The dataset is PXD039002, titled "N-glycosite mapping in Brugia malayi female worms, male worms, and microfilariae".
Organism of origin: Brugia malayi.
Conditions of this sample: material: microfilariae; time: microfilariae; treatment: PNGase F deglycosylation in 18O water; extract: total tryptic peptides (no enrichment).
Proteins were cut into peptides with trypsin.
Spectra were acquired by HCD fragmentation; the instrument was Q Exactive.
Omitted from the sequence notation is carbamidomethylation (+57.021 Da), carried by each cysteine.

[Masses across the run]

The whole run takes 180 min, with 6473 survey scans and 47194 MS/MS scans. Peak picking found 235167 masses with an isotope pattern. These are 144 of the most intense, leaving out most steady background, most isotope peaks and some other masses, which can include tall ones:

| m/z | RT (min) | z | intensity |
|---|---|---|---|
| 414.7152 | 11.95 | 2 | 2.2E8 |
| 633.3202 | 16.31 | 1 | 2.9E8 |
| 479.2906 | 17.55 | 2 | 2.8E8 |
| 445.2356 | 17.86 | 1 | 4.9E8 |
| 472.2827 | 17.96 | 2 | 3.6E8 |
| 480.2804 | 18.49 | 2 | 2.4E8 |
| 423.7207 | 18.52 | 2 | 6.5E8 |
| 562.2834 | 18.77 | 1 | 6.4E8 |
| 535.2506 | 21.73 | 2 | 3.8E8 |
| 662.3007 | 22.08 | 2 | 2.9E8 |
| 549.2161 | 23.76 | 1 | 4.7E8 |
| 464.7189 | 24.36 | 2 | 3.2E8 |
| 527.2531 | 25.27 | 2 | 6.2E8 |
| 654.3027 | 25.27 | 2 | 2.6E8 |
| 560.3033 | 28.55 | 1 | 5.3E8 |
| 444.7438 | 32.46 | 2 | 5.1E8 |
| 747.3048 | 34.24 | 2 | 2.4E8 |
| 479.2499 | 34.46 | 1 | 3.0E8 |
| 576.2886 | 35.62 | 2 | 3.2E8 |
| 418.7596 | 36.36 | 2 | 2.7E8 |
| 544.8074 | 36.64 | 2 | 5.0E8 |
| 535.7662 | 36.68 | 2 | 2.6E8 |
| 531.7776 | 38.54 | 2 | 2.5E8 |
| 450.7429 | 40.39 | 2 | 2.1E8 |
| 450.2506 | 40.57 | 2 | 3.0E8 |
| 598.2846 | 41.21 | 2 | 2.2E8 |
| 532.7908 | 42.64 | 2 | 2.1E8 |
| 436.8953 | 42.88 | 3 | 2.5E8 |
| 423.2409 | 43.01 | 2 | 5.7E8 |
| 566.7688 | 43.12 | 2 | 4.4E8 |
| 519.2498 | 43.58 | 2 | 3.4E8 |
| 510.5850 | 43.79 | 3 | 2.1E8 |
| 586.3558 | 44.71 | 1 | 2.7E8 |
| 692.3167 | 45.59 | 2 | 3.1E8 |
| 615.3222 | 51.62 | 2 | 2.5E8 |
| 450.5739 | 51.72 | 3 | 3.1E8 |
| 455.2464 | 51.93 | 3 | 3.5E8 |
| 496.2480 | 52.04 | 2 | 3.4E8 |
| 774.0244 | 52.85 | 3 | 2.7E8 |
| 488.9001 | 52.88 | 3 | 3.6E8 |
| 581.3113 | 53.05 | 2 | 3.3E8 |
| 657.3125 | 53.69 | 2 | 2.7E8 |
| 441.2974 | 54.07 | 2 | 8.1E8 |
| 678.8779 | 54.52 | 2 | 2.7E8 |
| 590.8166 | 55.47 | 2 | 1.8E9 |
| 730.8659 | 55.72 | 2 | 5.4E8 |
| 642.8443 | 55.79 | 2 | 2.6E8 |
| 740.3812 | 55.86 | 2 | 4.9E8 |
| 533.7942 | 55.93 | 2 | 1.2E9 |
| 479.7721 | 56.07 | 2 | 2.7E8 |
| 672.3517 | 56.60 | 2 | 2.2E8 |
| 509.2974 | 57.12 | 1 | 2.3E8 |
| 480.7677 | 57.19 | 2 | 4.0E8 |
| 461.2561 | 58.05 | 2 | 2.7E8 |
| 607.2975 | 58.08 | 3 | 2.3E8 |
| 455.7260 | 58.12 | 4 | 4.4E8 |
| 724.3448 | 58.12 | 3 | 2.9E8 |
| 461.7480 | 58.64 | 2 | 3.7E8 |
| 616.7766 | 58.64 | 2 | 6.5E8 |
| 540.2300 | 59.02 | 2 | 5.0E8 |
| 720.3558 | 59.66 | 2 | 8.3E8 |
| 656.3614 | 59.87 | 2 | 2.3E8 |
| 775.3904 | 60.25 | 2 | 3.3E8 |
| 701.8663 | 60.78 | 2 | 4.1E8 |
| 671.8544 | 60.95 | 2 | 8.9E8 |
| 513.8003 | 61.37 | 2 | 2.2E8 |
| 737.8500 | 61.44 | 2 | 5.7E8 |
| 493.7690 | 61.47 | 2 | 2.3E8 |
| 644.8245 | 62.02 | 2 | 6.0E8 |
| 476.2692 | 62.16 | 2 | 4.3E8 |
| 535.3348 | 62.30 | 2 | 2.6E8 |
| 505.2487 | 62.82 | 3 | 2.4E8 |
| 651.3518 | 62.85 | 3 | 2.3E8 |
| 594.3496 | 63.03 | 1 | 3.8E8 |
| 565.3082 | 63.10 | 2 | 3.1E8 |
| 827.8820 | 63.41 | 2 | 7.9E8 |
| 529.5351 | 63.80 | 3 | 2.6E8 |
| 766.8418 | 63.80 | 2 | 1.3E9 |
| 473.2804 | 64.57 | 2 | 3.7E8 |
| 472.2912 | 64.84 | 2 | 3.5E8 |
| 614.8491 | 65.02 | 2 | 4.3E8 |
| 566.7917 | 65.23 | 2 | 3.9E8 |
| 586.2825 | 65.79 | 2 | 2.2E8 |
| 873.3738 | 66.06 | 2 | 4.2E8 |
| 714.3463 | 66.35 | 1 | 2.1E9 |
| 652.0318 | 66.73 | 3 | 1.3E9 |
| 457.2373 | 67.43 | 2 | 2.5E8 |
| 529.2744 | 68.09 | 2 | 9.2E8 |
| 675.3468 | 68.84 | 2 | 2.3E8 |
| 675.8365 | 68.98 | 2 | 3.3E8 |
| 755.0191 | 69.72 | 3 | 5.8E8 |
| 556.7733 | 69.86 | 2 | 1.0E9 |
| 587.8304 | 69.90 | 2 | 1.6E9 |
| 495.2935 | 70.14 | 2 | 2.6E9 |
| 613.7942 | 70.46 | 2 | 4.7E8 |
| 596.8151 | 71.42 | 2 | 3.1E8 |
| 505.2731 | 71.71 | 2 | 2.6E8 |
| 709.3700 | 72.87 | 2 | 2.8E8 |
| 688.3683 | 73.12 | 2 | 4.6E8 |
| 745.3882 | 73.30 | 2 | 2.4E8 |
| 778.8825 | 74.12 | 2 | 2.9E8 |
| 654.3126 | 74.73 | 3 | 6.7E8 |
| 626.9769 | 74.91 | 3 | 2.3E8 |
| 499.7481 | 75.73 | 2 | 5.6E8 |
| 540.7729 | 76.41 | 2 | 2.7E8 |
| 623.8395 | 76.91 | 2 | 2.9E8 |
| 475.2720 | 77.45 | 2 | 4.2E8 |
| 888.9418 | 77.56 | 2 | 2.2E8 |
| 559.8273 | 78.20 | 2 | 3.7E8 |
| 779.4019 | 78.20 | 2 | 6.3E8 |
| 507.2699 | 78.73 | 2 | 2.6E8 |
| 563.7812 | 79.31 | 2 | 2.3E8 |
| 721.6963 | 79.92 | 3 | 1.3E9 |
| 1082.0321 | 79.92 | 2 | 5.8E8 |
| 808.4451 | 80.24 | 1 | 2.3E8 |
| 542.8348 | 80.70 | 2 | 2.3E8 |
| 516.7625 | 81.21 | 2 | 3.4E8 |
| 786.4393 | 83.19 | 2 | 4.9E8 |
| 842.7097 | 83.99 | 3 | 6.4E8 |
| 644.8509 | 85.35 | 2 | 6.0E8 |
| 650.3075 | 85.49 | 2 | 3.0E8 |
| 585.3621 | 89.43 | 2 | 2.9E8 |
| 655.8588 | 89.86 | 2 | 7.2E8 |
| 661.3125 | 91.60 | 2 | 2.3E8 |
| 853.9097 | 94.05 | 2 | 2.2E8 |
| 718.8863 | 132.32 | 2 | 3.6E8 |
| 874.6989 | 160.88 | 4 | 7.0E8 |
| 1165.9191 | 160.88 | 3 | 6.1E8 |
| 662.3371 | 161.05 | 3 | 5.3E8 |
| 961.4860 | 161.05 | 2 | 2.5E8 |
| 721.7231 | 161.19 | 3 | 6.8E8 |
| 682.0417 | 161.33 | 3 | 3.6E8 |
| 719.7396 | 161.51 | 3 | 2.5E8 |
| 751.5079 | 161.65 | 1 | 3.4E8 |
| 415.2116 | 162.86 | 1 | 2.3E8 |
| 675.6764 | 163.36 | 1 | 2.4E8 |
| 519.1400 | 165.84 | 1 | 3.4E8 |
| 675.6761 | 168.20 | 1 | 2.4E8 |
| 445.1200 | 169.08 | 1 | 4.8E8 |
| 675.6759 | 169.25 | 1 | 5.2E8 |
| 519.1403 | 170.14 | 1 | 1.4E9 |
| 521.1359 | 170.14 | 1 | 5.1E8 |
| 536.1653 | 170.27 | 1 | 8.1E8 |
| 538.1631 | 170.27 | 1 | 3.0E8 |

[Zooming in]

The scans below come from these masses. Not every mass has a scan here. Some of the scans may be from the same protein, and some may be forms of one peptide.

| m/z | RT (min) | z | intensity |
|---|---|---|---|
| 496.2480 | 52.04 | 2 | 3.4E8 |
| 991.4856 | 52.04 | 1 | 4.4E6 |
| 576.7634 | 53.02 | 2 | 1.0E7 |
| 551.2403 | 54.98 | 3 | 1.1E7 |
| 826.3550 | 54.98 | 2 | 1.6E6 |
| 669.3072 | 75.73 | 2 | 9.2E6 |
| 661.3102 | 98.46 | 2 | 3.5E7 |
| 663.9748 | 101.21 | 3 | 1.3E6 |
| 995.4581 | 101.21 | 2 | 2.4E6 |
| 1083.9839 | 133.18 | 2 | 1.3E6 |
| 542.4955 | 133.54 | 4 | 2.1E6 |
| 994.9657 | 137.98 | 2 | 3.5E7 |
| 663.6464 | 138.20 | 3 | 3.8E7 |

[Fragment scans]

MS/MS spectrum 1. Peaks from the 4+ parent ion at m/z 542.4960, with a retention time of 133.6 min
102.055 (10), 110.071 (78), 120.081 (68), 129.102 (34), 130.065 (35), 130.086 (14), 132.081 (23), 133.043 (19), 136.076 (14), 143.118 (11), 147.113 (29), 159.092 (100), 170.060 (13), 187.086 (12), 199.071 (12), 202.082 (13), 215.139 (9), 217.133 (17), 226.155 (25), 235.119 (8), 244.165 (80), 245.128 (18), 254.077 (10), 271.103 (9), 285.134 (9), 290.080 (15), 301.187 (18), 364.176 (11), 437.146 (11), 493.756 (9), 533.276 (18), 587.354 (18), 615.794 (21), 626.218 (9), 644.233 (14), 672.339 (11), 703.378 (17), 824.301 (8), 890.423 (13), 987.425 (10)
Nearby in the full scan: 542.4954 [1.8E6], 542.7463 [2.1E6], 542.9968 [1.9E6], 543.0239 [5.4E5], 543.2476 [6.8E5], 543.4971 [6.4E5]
Candidates:
  SNCEFWIEDDFHPFVPK (0.90)
What each peak is:
| m/z | ion |
|---|---|
| 159.092 | Imm-W |
| 244.165 | y2 |
| 110.071 | Imm-H |
| 120.081 | Imm-F |
| 129.102 | y1-H2O |
| 147.113 | y1 |
| 226.155 | y2-H2O |
| 615.794 | y10++ |
| 133.043 | Imm-C(cam) |
| 245.128 | internal PF |
| 587.354 | y5 |
| 217.133 | internal PF-CO |
| 290.080 | internal CE |
| 130.086 | y1-NH3 |
| 202.082 | b2 |
| 437.146 | internal CEF |
| 672.339 | y11++ |
| 102.055 | Imm-E |
| 285.134 | internal FH |
| 493.756 | y8++ |
| 824.301 | b6 |
| 235.119 | internal HP |

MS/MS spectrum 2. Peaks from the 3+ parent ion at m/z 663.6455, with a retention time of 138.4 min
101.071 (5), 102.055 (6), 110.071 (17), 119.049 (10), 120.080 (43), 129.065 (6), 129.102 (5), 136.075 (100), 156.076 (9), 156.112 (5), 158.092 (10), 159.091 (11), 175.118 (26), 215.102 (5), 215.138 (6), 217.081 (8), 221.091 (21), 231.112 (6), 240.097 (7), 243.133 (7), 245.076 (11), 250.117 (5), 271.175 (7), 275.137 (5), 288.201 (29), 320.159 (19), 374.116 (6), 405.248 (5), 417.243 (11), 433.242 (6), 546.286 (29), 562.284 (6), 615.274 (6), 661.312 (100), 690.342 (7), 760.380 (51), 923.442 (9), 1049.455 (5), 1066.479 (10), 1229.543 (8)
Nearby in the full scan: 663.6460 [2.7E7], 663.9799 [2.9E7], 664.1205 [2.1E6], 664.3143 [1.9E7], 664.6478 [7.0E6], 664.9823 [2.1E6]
Candidates:
  YGVLEQFDNYVDEELR (0.99)
What each peak is:
| m/z | ion |
|---|---|
| 661.312 | y5 |
| 136.075 | Imm-Y |
| 760.380 | y6 |
| 120.080 | Imm-F |
| 288.201 | y2 |
| 546.286 | y4 |
| 175.118 | y1 |
| 221.091 | b2 |
| 320.159 | b3 |
| 417.243 | y3 |
| 245.076 | internal DE |
| 158.092 | y1-NH3 |
| 1066.479 | b9 |
| 923.442 | y7 |
| 217.081 | internal DE-CO |
| 1229.543 | b10 |
| 690.342 | b6 |
| 243.133 | internal LE |
| 271.175 | y2-NH3 |
| 102.055 | Imm-E |
| 215.138 | internal LE-CO |
| 374.116 | internal DEE |
| 433.242 | b4 |
| 562.284 | b5 |
| 1049.455 | b9-NH3 |
| 215.102 | internal VD |
| 405.248 | a4 |
| 101.071 | Imm-Q |

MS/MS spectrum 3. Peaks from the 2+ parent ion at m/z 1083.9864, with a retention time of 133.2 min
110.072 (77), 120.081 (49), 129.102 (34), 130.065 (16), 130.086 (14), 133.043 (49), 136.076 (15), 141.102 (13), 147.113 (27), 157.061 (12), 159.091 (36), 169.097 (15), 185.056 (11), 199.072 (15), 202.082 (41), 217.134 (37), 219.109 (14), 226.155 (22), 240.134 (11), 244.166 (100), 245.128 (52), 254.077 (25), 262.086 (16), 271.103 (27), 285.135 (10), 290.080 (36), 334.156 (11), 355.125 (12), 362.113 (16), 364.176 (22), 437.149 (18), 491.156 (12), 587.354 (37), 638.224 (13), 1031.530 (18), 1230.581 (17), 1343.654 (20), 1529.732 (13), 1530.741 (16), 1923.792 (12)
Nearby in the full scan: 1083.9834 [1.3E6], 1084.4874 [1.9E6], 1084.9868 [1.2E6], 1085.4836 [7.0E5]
Same neutral mass as scan 1, at another charge and at about the same time. Shared peaks include scan 1's b2, y1, y2 and y5.
Candidates:
  SNCEFWIEDDFHPFVPK (0.99)
What each peak is:
| m/z | ion |
|---|---|
| 244.166 | y2 |
| 110.072 | Imm-H |
| 245.128 | internal PF |
| 120.081 | Imm-F |
| 133.043 | Imm-C(cam) |
| 202.082 | b2 |
| 587.354 | y5 |
| 217.134 | internal PF-CO |
| 290.080 | internal CE |
| 159.091 | Imm-W |
| 129.102 | y1-H2O |
| 147.113 | y1 |
| 226.155 | y2-H2O |
| 1343.654 | y11 |
| 437.149 | internal CEF |
| 1230.581 | y10 |
| 262.086 | internal CE-CO |
| 1530.741 | y12 isotope |
| 362.113 | b3 |
| 130.086 | y1-NH3 |
| 1529.732 | y12 |
| 638.224 | b5 |
| 1923.792 | b15 |
| 491.156 | b4 |
| 185.056 | b2-NH3 |
| 334.156 | internal FW |
| 285.135 | internal FH |

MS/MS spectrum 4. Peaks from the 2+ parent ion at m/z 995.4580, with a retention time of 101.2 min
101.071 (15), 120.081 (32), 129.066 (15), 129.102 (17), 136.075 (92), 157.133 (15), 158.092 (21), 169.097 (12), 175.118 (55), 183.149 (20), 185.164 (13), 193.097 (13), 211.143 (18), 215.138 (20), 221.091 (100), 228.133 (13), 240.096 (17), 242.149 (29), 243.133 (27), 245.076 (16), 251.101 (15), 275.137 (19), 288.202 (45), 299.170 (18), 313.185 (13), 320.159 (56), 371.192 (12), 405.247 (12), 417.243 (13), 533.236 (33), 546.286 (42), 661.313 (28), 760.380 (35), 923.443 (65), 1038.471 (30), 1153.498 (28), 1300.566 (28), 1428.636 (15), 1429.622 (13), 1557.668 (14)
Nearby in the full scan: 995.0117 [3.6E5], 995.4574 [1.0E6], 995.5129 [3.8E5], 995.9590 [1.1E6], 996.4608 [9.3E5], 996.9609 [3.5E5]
Compared with scan 2, this peptide measures about 0.99 Da heavier. Shared peaks include that scan's b3, y1, y2, y3, y4, y5, y6 and y7.
Candidates:
  YGVLEQFDN[+0.9840]YVDEELR (0.99)
What each peak is:
| m/z | ion |
|---|---|
| 221.091 | b2 |
| 136.075 | Imm-Y |
| 923.443 | y7 |
| 320.159 | b3 |
| 175.118 | y1 |
| 288.202 | y2 |
| 546.286 | y4 |
| 760.380 | y6 |
| 120.081 | Imm-F |
| 1038.471 | y8 |
| 1153.498 | y9 |
| 661.313 | y5 |
| 1300.566 | y10 |
| 243.133 | internal LE |
| 158.092 | y1-NH3 |
| 215.138 | internal LE-CO |
| 245.076 | internal DE |
| 101.071 | Imm-Q |
| 1557.668 | y12 |
| 193.097 | a2 |
| 417.243 | y3 |
| 371.192 | internal LEQ |

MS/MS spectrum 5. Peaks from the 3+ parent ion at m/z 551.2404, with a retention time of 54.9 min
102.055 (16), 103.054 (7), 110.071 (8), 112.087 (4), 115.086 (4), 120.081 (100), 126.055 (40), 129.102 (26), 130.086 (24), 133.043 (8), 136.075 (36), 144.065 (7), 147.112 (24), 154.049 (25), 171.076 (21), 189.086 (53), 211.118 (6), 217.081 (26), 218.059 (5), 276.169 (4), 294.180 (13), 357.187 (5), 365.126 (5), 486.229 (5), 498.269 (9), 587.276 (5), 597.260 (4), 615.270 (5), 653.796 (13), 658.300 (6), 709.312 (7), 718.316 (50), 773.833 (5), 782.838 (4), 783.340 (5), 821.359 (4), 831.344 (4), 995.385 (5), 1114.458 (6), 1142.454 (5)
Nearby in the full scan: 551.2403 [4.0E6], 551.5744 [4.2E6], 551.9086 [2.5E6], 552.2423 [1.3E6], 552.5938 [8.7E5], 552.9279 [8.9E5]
Candidates:
  SEEAREEYCGFFK (0.99)
What each peak is:
| m/z | ion |
|---|---|
| 120.081 | Imm-F |
| 189.086 | a2 |
| 718.316 | y11++ |
| 136.075 | Imm-Y |
| 129.102 | y1-H2O |
| 217.081 | b2 |
| 147.112 | y1 |
| 130.086 | y1-NH3 |
| 102.055 | Imm-E |
| 653.796 | y10++ |
| 294.180 | y2 |
| 498.269 | y4 |
| 133.043 | Imm-C(cam) |
| 709.312 | y11-H2O++ |
| 658.300 | y5 |
| 486.229 | internal EEAR |
| 365.126 | internal CGF |
| 783.340 | y12++ isotope |
| 218.059 | internal CG |
| 773.833 | y12-H2O++ |
| 357.187 | internal EAR |
| 821.359 | y6 |
| 782.838 | y12++ |
| 831.344 | b7 |
| 276.169 | y2-H2O |
| 112.087 | Imm-R-NH3 |

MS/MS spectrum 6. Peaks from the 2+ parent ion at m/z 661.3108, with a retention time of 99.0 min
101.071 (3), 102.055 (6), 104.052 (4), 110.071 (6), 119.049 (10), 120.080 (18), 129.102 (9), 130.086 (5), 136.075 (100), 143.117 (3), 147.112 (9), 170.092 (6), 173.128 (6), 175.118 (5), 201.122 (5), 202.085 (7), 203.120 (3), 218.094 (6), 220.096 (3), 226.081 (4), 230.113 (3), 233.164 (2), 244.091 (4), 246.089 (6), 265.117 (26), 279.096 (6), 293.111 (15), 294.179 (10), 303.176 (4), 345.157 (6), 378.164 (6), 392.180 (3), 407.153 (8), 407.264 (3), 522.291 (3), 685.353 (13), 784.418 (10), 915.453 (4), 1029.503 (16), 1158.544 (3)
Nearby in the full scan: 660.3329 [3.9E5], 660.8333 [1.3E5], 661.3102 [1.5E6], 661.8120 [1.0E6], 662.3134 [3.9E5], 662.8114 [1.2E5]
Candidates:
  YENMVYDIFK (0.99)
What each peak is:
| m/z | ion |
|---|---|
| 136.075 | Imm-Y |
| 265.117 | a2 |
| 120.080 | Imm-F |
| 1029.503 | y8 |
| 293.111 | b2 |
| 685.353 | y5 |
| 294.179 | y2 |
| 784.418 | y6 |
| 147.112 | y1 |
| 129.102 | y1-H2O |
| 407.153 | b3 |
| 218.094 | internal NM-CO |
| 246.089 | internal NM |
| 378.164 | internal VYD |
| 102.055 | Imm-E |
| 345.157 | internal NMV |
| 279.096 | internal YD |
| 130.086 | y1-NH3 |
| 226.081 | internal EN-H2O |
| 244.091 | internal EN |
| 915.453 | y7 |
| 104.052 | Imm-M |
| 407.264 | y3 |
| 522.291 | y4 |
| 1158.544 | y9 |
| 392.180 | internal YDI |

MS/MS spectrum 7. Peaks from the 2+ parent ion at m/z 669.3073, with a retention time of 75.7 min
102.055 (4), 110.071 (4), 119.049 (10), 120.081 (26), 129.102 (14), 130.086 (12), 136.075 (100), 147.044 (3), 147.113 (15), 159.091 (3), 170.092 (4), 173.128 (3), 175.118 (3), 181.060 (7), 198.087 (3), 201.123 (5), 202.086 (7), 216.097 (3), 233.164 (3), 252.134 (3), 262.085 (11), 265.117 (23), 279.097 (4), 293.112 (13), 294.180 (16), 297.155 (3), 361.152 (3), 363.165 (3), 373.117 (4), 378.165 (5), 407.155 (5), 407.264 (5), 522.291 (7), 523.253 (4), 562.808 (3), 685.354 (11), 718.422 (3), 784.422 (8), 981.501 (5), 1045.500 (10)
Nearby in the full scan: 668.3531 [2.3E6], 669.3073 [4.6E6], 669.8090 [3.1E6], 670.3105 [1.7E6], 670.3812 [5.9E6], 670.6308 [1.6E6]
Relative to scan 6, the neutral mass is about 15.99 Da heavier. The peaks in common include scan 6's b2, b3, y1, y2, y3, y4, y5 and y6. Moved by the same mass: that scan's y8 to 1045.500.
Candidates:
  YENM[+15.9949]VYDIFK (0.99)
What each peak is:
| m/z | ion |
|---|---|
| 136.075 | Imm-Y |
| 120.081 | Imm-F |
| 265.117 | a2 |
| 294.180 | y2 |
| 147.113 | y1 |
| 129.102 | y1-H2O |
| 293.112 | b2 |
| 130.086 | y1-NH3 |
| 262.085 | internal NM[+15.9949] |
| 685.354 | y5 |
| 1045.500 | y8 |
| 784.422 | y6 |
| 522.291 | y4 |
| 407.264 | y3 |
| 407.155 | b3 |
| 981.501 | y8-CH4SO |
| 378.165 | internal VYD |
| 279.097 | internal YD |
| 102.055 | Imm-E |
| 523.253 | y8++ |
| 361.152 | internal NM[+15.9949]V |

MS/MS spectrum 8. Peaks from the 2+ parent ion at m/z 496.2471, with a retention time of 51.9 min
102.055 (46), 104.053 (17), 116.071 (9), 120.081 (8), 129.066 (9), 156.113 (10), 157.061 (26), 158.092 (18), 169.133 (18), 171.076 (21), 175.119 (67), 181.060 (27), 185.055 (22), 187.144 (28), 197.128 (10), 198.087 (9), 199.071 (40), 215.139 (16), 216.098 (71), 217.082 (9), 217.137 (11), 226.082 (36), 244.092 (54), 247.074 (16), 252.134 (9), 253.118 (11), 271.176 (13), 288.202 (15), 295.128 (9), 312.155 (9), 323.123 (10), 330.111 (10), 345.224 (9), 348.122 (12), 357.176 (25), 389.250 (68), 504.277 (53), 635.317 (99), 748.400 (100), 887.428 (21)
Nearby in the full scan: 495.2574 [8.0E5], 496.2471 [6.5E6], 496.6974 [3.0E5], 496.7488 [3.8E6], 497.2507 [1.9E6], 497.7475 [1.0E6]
Candidates:
  NELMDTIR (0.99)
What each peak is:
| m/z | ion |
|---|---|
| 748.400 | y6 |
| 635.317 | y5 |
| 216.098 | a2 |
| 389.250 | y3 |
| 175.119 | y1 |
| 244.092 | b2 |
| 504.277 | y4 |
| 102.055 | Imm-E |
| 199.071 | internal DT-H2O |
| 226.082 | b2-H2O |
| 187.144 | internal TI-CO |
| 357.176 | b3 |
| 158.092 | y1-NH3 |
| 104.053 | Imm-M |
| 215.139 | internal TI |
| 247.074 | internal MD |
| 288.202 | y2 |
| 271.176 | y2-NH3 |
| 348.122 | internal MDT |
| 330.111 | internal MDT-H2O |
| 197.128 | internal TI-H2O |
| 217.082 | internal DT |

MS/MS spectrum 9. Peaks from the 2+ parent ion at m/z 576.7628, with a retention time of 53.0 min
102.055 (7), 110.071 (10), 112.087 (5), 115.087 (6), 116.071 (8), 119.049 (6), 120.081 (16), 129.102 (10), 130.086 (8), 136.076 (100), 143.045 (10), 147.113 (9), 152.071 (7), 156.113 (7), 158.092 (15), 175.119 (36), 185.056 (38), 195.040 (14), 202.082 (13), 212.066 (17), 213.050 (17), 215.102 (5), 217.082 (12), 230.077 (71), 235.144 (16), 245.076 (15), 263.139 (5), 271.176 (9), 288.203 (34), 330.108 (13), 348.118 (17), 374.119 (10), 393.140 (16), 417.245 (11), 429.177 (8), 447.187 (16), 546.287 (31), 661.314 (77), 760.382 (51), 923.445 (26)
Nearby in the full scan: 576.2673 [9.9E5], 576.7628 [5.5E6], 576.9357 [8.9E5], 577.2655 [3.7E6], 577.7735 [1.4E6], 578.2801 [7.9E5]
Compared with scan 2, the neutral mass is about 836.40 Da lighter. Recurring here: that scan's y1, y2, y3, y4, y5, y6 and y7. Shifted by that mass: scan 2's b9 to 230.077 (b2 here), b10 to 393.140 (b3 here).
Candidates:
  DNYVDEELR (0.99)
What each peak is:
| m/z | ion |
|---|---|
| 136.076 | Imm-Y |
| 661.314 | y5 |
| 230.077 | b2 |
| 760.382 | y6 |
| 175.119 | y1 |
| 288.203 | y2 |
| 546.287 | y4 |
| 923.445 | y7 |
| 212.066 | b2-H2O |
| 213.050 | b2-NH3 |
| 393.140 | b3 |
| 235.144 | internal YV-CO |
| 158.092 | y1-NH3 |
| 245.076 | internal DE |
| 202.082 | a2 |
| 217.082 | internal DE-CO |
| 417.245 | y3 |
| 374.119 | internal DEE |
| 271.176 | y2-NH3 |
| 102.055 | Imm-E |
| 215.102 | internal VD |
| 112.087 | Imm-R-NH3 |
| 263.139 | internal YV |

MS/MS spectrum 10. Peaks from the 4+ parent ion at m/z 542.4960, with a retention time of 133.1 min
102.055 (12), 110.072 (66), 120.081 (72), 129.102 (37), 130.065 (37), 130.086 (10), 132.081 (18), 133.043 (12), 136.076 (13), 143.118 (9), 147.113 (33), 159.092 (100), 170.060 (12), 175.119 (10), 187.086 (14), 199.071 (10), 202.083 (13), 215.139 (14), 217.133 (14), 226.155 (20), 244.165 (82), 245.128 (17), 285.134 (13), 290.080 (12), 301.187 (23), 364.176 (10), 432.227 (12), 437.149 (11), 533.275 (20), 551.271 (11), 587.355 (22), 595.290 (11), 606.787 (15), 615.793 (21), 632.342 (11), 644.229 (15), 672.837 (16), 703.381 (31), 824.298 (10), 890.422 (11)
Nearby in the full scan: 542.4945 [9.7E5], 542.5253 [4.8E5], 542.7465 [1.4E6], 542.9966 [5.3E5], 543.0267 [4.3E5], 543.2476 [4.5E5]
Same precursor as scan 1. Recurring here: that scan's b2, b6, y1, y2, y5 and y10++.
Candidates:
  SNCEFWIEDDFHPFVPK (0.90)
What each peak is:
| m/z | ion |
|---|---|
| 159.092 | Imm-W |
| 244.165 | y2 |
| 120.081 | Imm-F |
| 110.072 | Imm-H |
| 129.102 | y1-H2O |
| 147.113 | y1 |
| 587.355 | y5 |
| 615.793 | y10++ |
| 226.155 | y2-H2O |
| 245.128 | internal PF |
| 606.787 | y10-H2O++ |
| 217.133 | internal PF-CO |
| 285.134 | internal FH |
| 202.083 | b2 |
| 290.080 | internal CE |
| 102.055 | Imm-E |
| 133.043 | Imm-C(cam) |
| 551.271 | y9++ |
| 437.149 | internal CEF |
| 824.298 | b6 |
| 130.086 | y1-NH3 |

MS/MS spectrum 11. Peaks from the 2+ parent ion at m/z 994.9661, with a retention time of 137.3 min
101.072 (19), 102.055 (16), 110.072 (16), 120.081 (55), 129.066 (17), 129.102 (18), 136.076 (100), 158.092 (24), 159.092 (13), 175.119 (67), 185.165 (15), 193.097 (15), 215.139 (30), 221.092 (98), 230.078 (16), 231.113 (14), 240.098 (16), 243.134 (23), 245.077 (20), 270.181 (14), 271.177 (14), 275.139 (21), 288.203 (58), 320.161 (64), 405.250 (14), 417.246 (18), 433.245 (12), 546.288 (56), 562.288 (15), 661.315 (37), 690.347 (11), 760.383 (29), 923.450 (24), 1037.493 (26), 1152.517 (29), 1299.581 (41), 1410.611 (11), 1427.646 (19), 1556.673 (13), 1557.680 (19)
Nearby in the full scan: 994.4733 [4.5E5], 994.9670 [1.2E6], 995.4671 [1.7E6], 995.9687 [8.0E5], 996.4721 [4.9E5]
Same neutral mass as scan 2, in a different charge state. Shared peaks include that scan's b6, y1, y2, y3, y4, y5, y6 and y7.
Candidates:
  YGVLEQFDNYVDEELR (0.99)
What each peak is:
| m/z | ion |
|---|---|
| 136.076 | Imm-Y |
| 221.092 | b2 |
| 175.119 | y1 |
| 320.161 | b3 |
| 288.203 | y2 |
| 546.288 | y4 |
| 120.081 | Imm-F |
| 1299.581 | y10 |
| 661.315 | y5 |
| 215.139 | internal LE-CO |
| 1152.517 | y9 |
| 760.383 | y6 |
| 1037.493 | y8 |
| 158.092 | y1-NH3 |
| 923.450 | y7 |
| 243.134 | internal LE |
| 245.077 | internal DE |
| 101.072 | Imm-Q |
| 1427.646 | y11 |
| 417.246 | y3 |
| 102.055 | Imm-E |
| 230.078 | internal DN |
| 562.288 | b5 |
| 193.097 | a2 |
| 270.181 | internal GVL |
| 271.177 | y2-NH3 |
| 405.250 | a4 |
| 433.245 | b4 |
| 690.347 | b6 |
| 1410.611 | y11-NH3 |

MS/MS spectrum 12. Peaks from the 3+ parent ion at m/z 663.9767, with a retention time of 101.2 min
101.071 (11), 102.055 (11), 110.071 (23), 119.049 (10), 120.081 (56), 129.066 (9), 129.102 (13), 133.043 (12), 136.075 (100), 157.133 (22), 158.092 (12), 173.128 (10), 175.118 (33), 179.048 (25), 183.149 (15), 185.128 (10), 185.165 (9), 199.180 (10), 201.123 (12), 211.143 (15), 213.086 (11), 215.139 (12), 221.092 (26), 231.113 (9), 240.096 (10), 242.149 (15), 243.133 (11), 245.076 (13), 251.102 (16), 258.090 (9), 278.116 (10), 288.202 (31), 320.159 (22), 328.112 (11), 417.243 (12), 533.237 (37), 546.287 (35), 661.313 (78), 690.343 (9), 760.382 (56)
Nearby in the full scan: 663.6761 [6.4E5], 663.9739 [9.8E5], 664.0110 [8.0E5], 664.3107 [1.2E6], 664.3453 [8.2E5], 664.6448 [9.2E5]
Candidates:
  YGVLEQFDN[+0.9840]YVDEELR (0.50)
  YGVLEQFDNYVDEELR picked at isotope +1 (0.45)
What each peak is under the best match:
| m/z | ion |
|---|---|
| 136.075 | Imm-Y |
| 661.313 | y5 |
| 120.081 | Imm-F |
| 760.382 | y6 |
| 546.287 | y4 |
| 175.118 | y1 |
| 288.202 | y2 |
| 221.092 | b2 |
| 320.159 | b3 |
| 245.076 | internal DE |
| 158.092 | y1-NH3 |
| 417.243 | y3 |
| 215.139 | internal LE-CO |
| 102.055 | Imm-E |
| 243.133 | internal LE |
| 101.071 | Imm-Q |
| 690.343 | b6 |

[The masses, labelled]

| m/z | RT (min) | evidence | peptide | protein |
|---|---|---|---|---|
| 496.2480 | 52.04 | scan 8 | NELMDTIR | 17DIII |
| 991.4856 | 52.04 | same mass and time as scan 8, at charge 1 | NELMDTIR | 17DIII |
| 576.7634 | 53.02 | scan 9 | DNYVDEELR | 17DIII |
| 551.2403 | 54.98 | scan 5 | SEEAREEYCGFFK | 17DIII |
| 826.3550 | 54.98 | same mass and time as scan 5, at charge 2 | SEEAREEYCGFFK | 17DIII |
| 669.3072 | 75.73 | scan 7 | YENM[+15.9949]VYDIFK | 17DIII |
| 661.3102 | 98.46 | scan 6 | YENMVYDIFK | 17DIII |
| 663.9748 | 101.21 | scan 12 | YGVLEQFDN[+0.9840]YVDEELR (uncertain) | 17DIII |
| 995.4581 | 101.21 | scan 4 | YGVLEQFDN[+0.9840]YVDEELR | 17DIII |
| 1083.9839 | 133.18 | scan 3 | SNCEFWIEDDFHPFVPK | 17DIII |
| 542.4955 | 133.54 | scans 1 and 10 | SNCEFWIEDDFHPFVPK | 17DIII |
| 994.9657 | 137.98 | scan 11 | YGVLEQFDNYVDEELR | 17DIII |
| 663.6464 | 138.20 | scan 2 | YGVLEQFDNYVDEELR | 17DIII |

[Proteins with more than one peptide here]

- Scans 1, 2, 3, 4, 5, 6, 7, 8, 9, 10, 11 and 12: 6 peptides of Bm10631 (17DIII, Q71TT6). These scans cover residues 27-56, 63-70 and 76-101 of its 206 residues.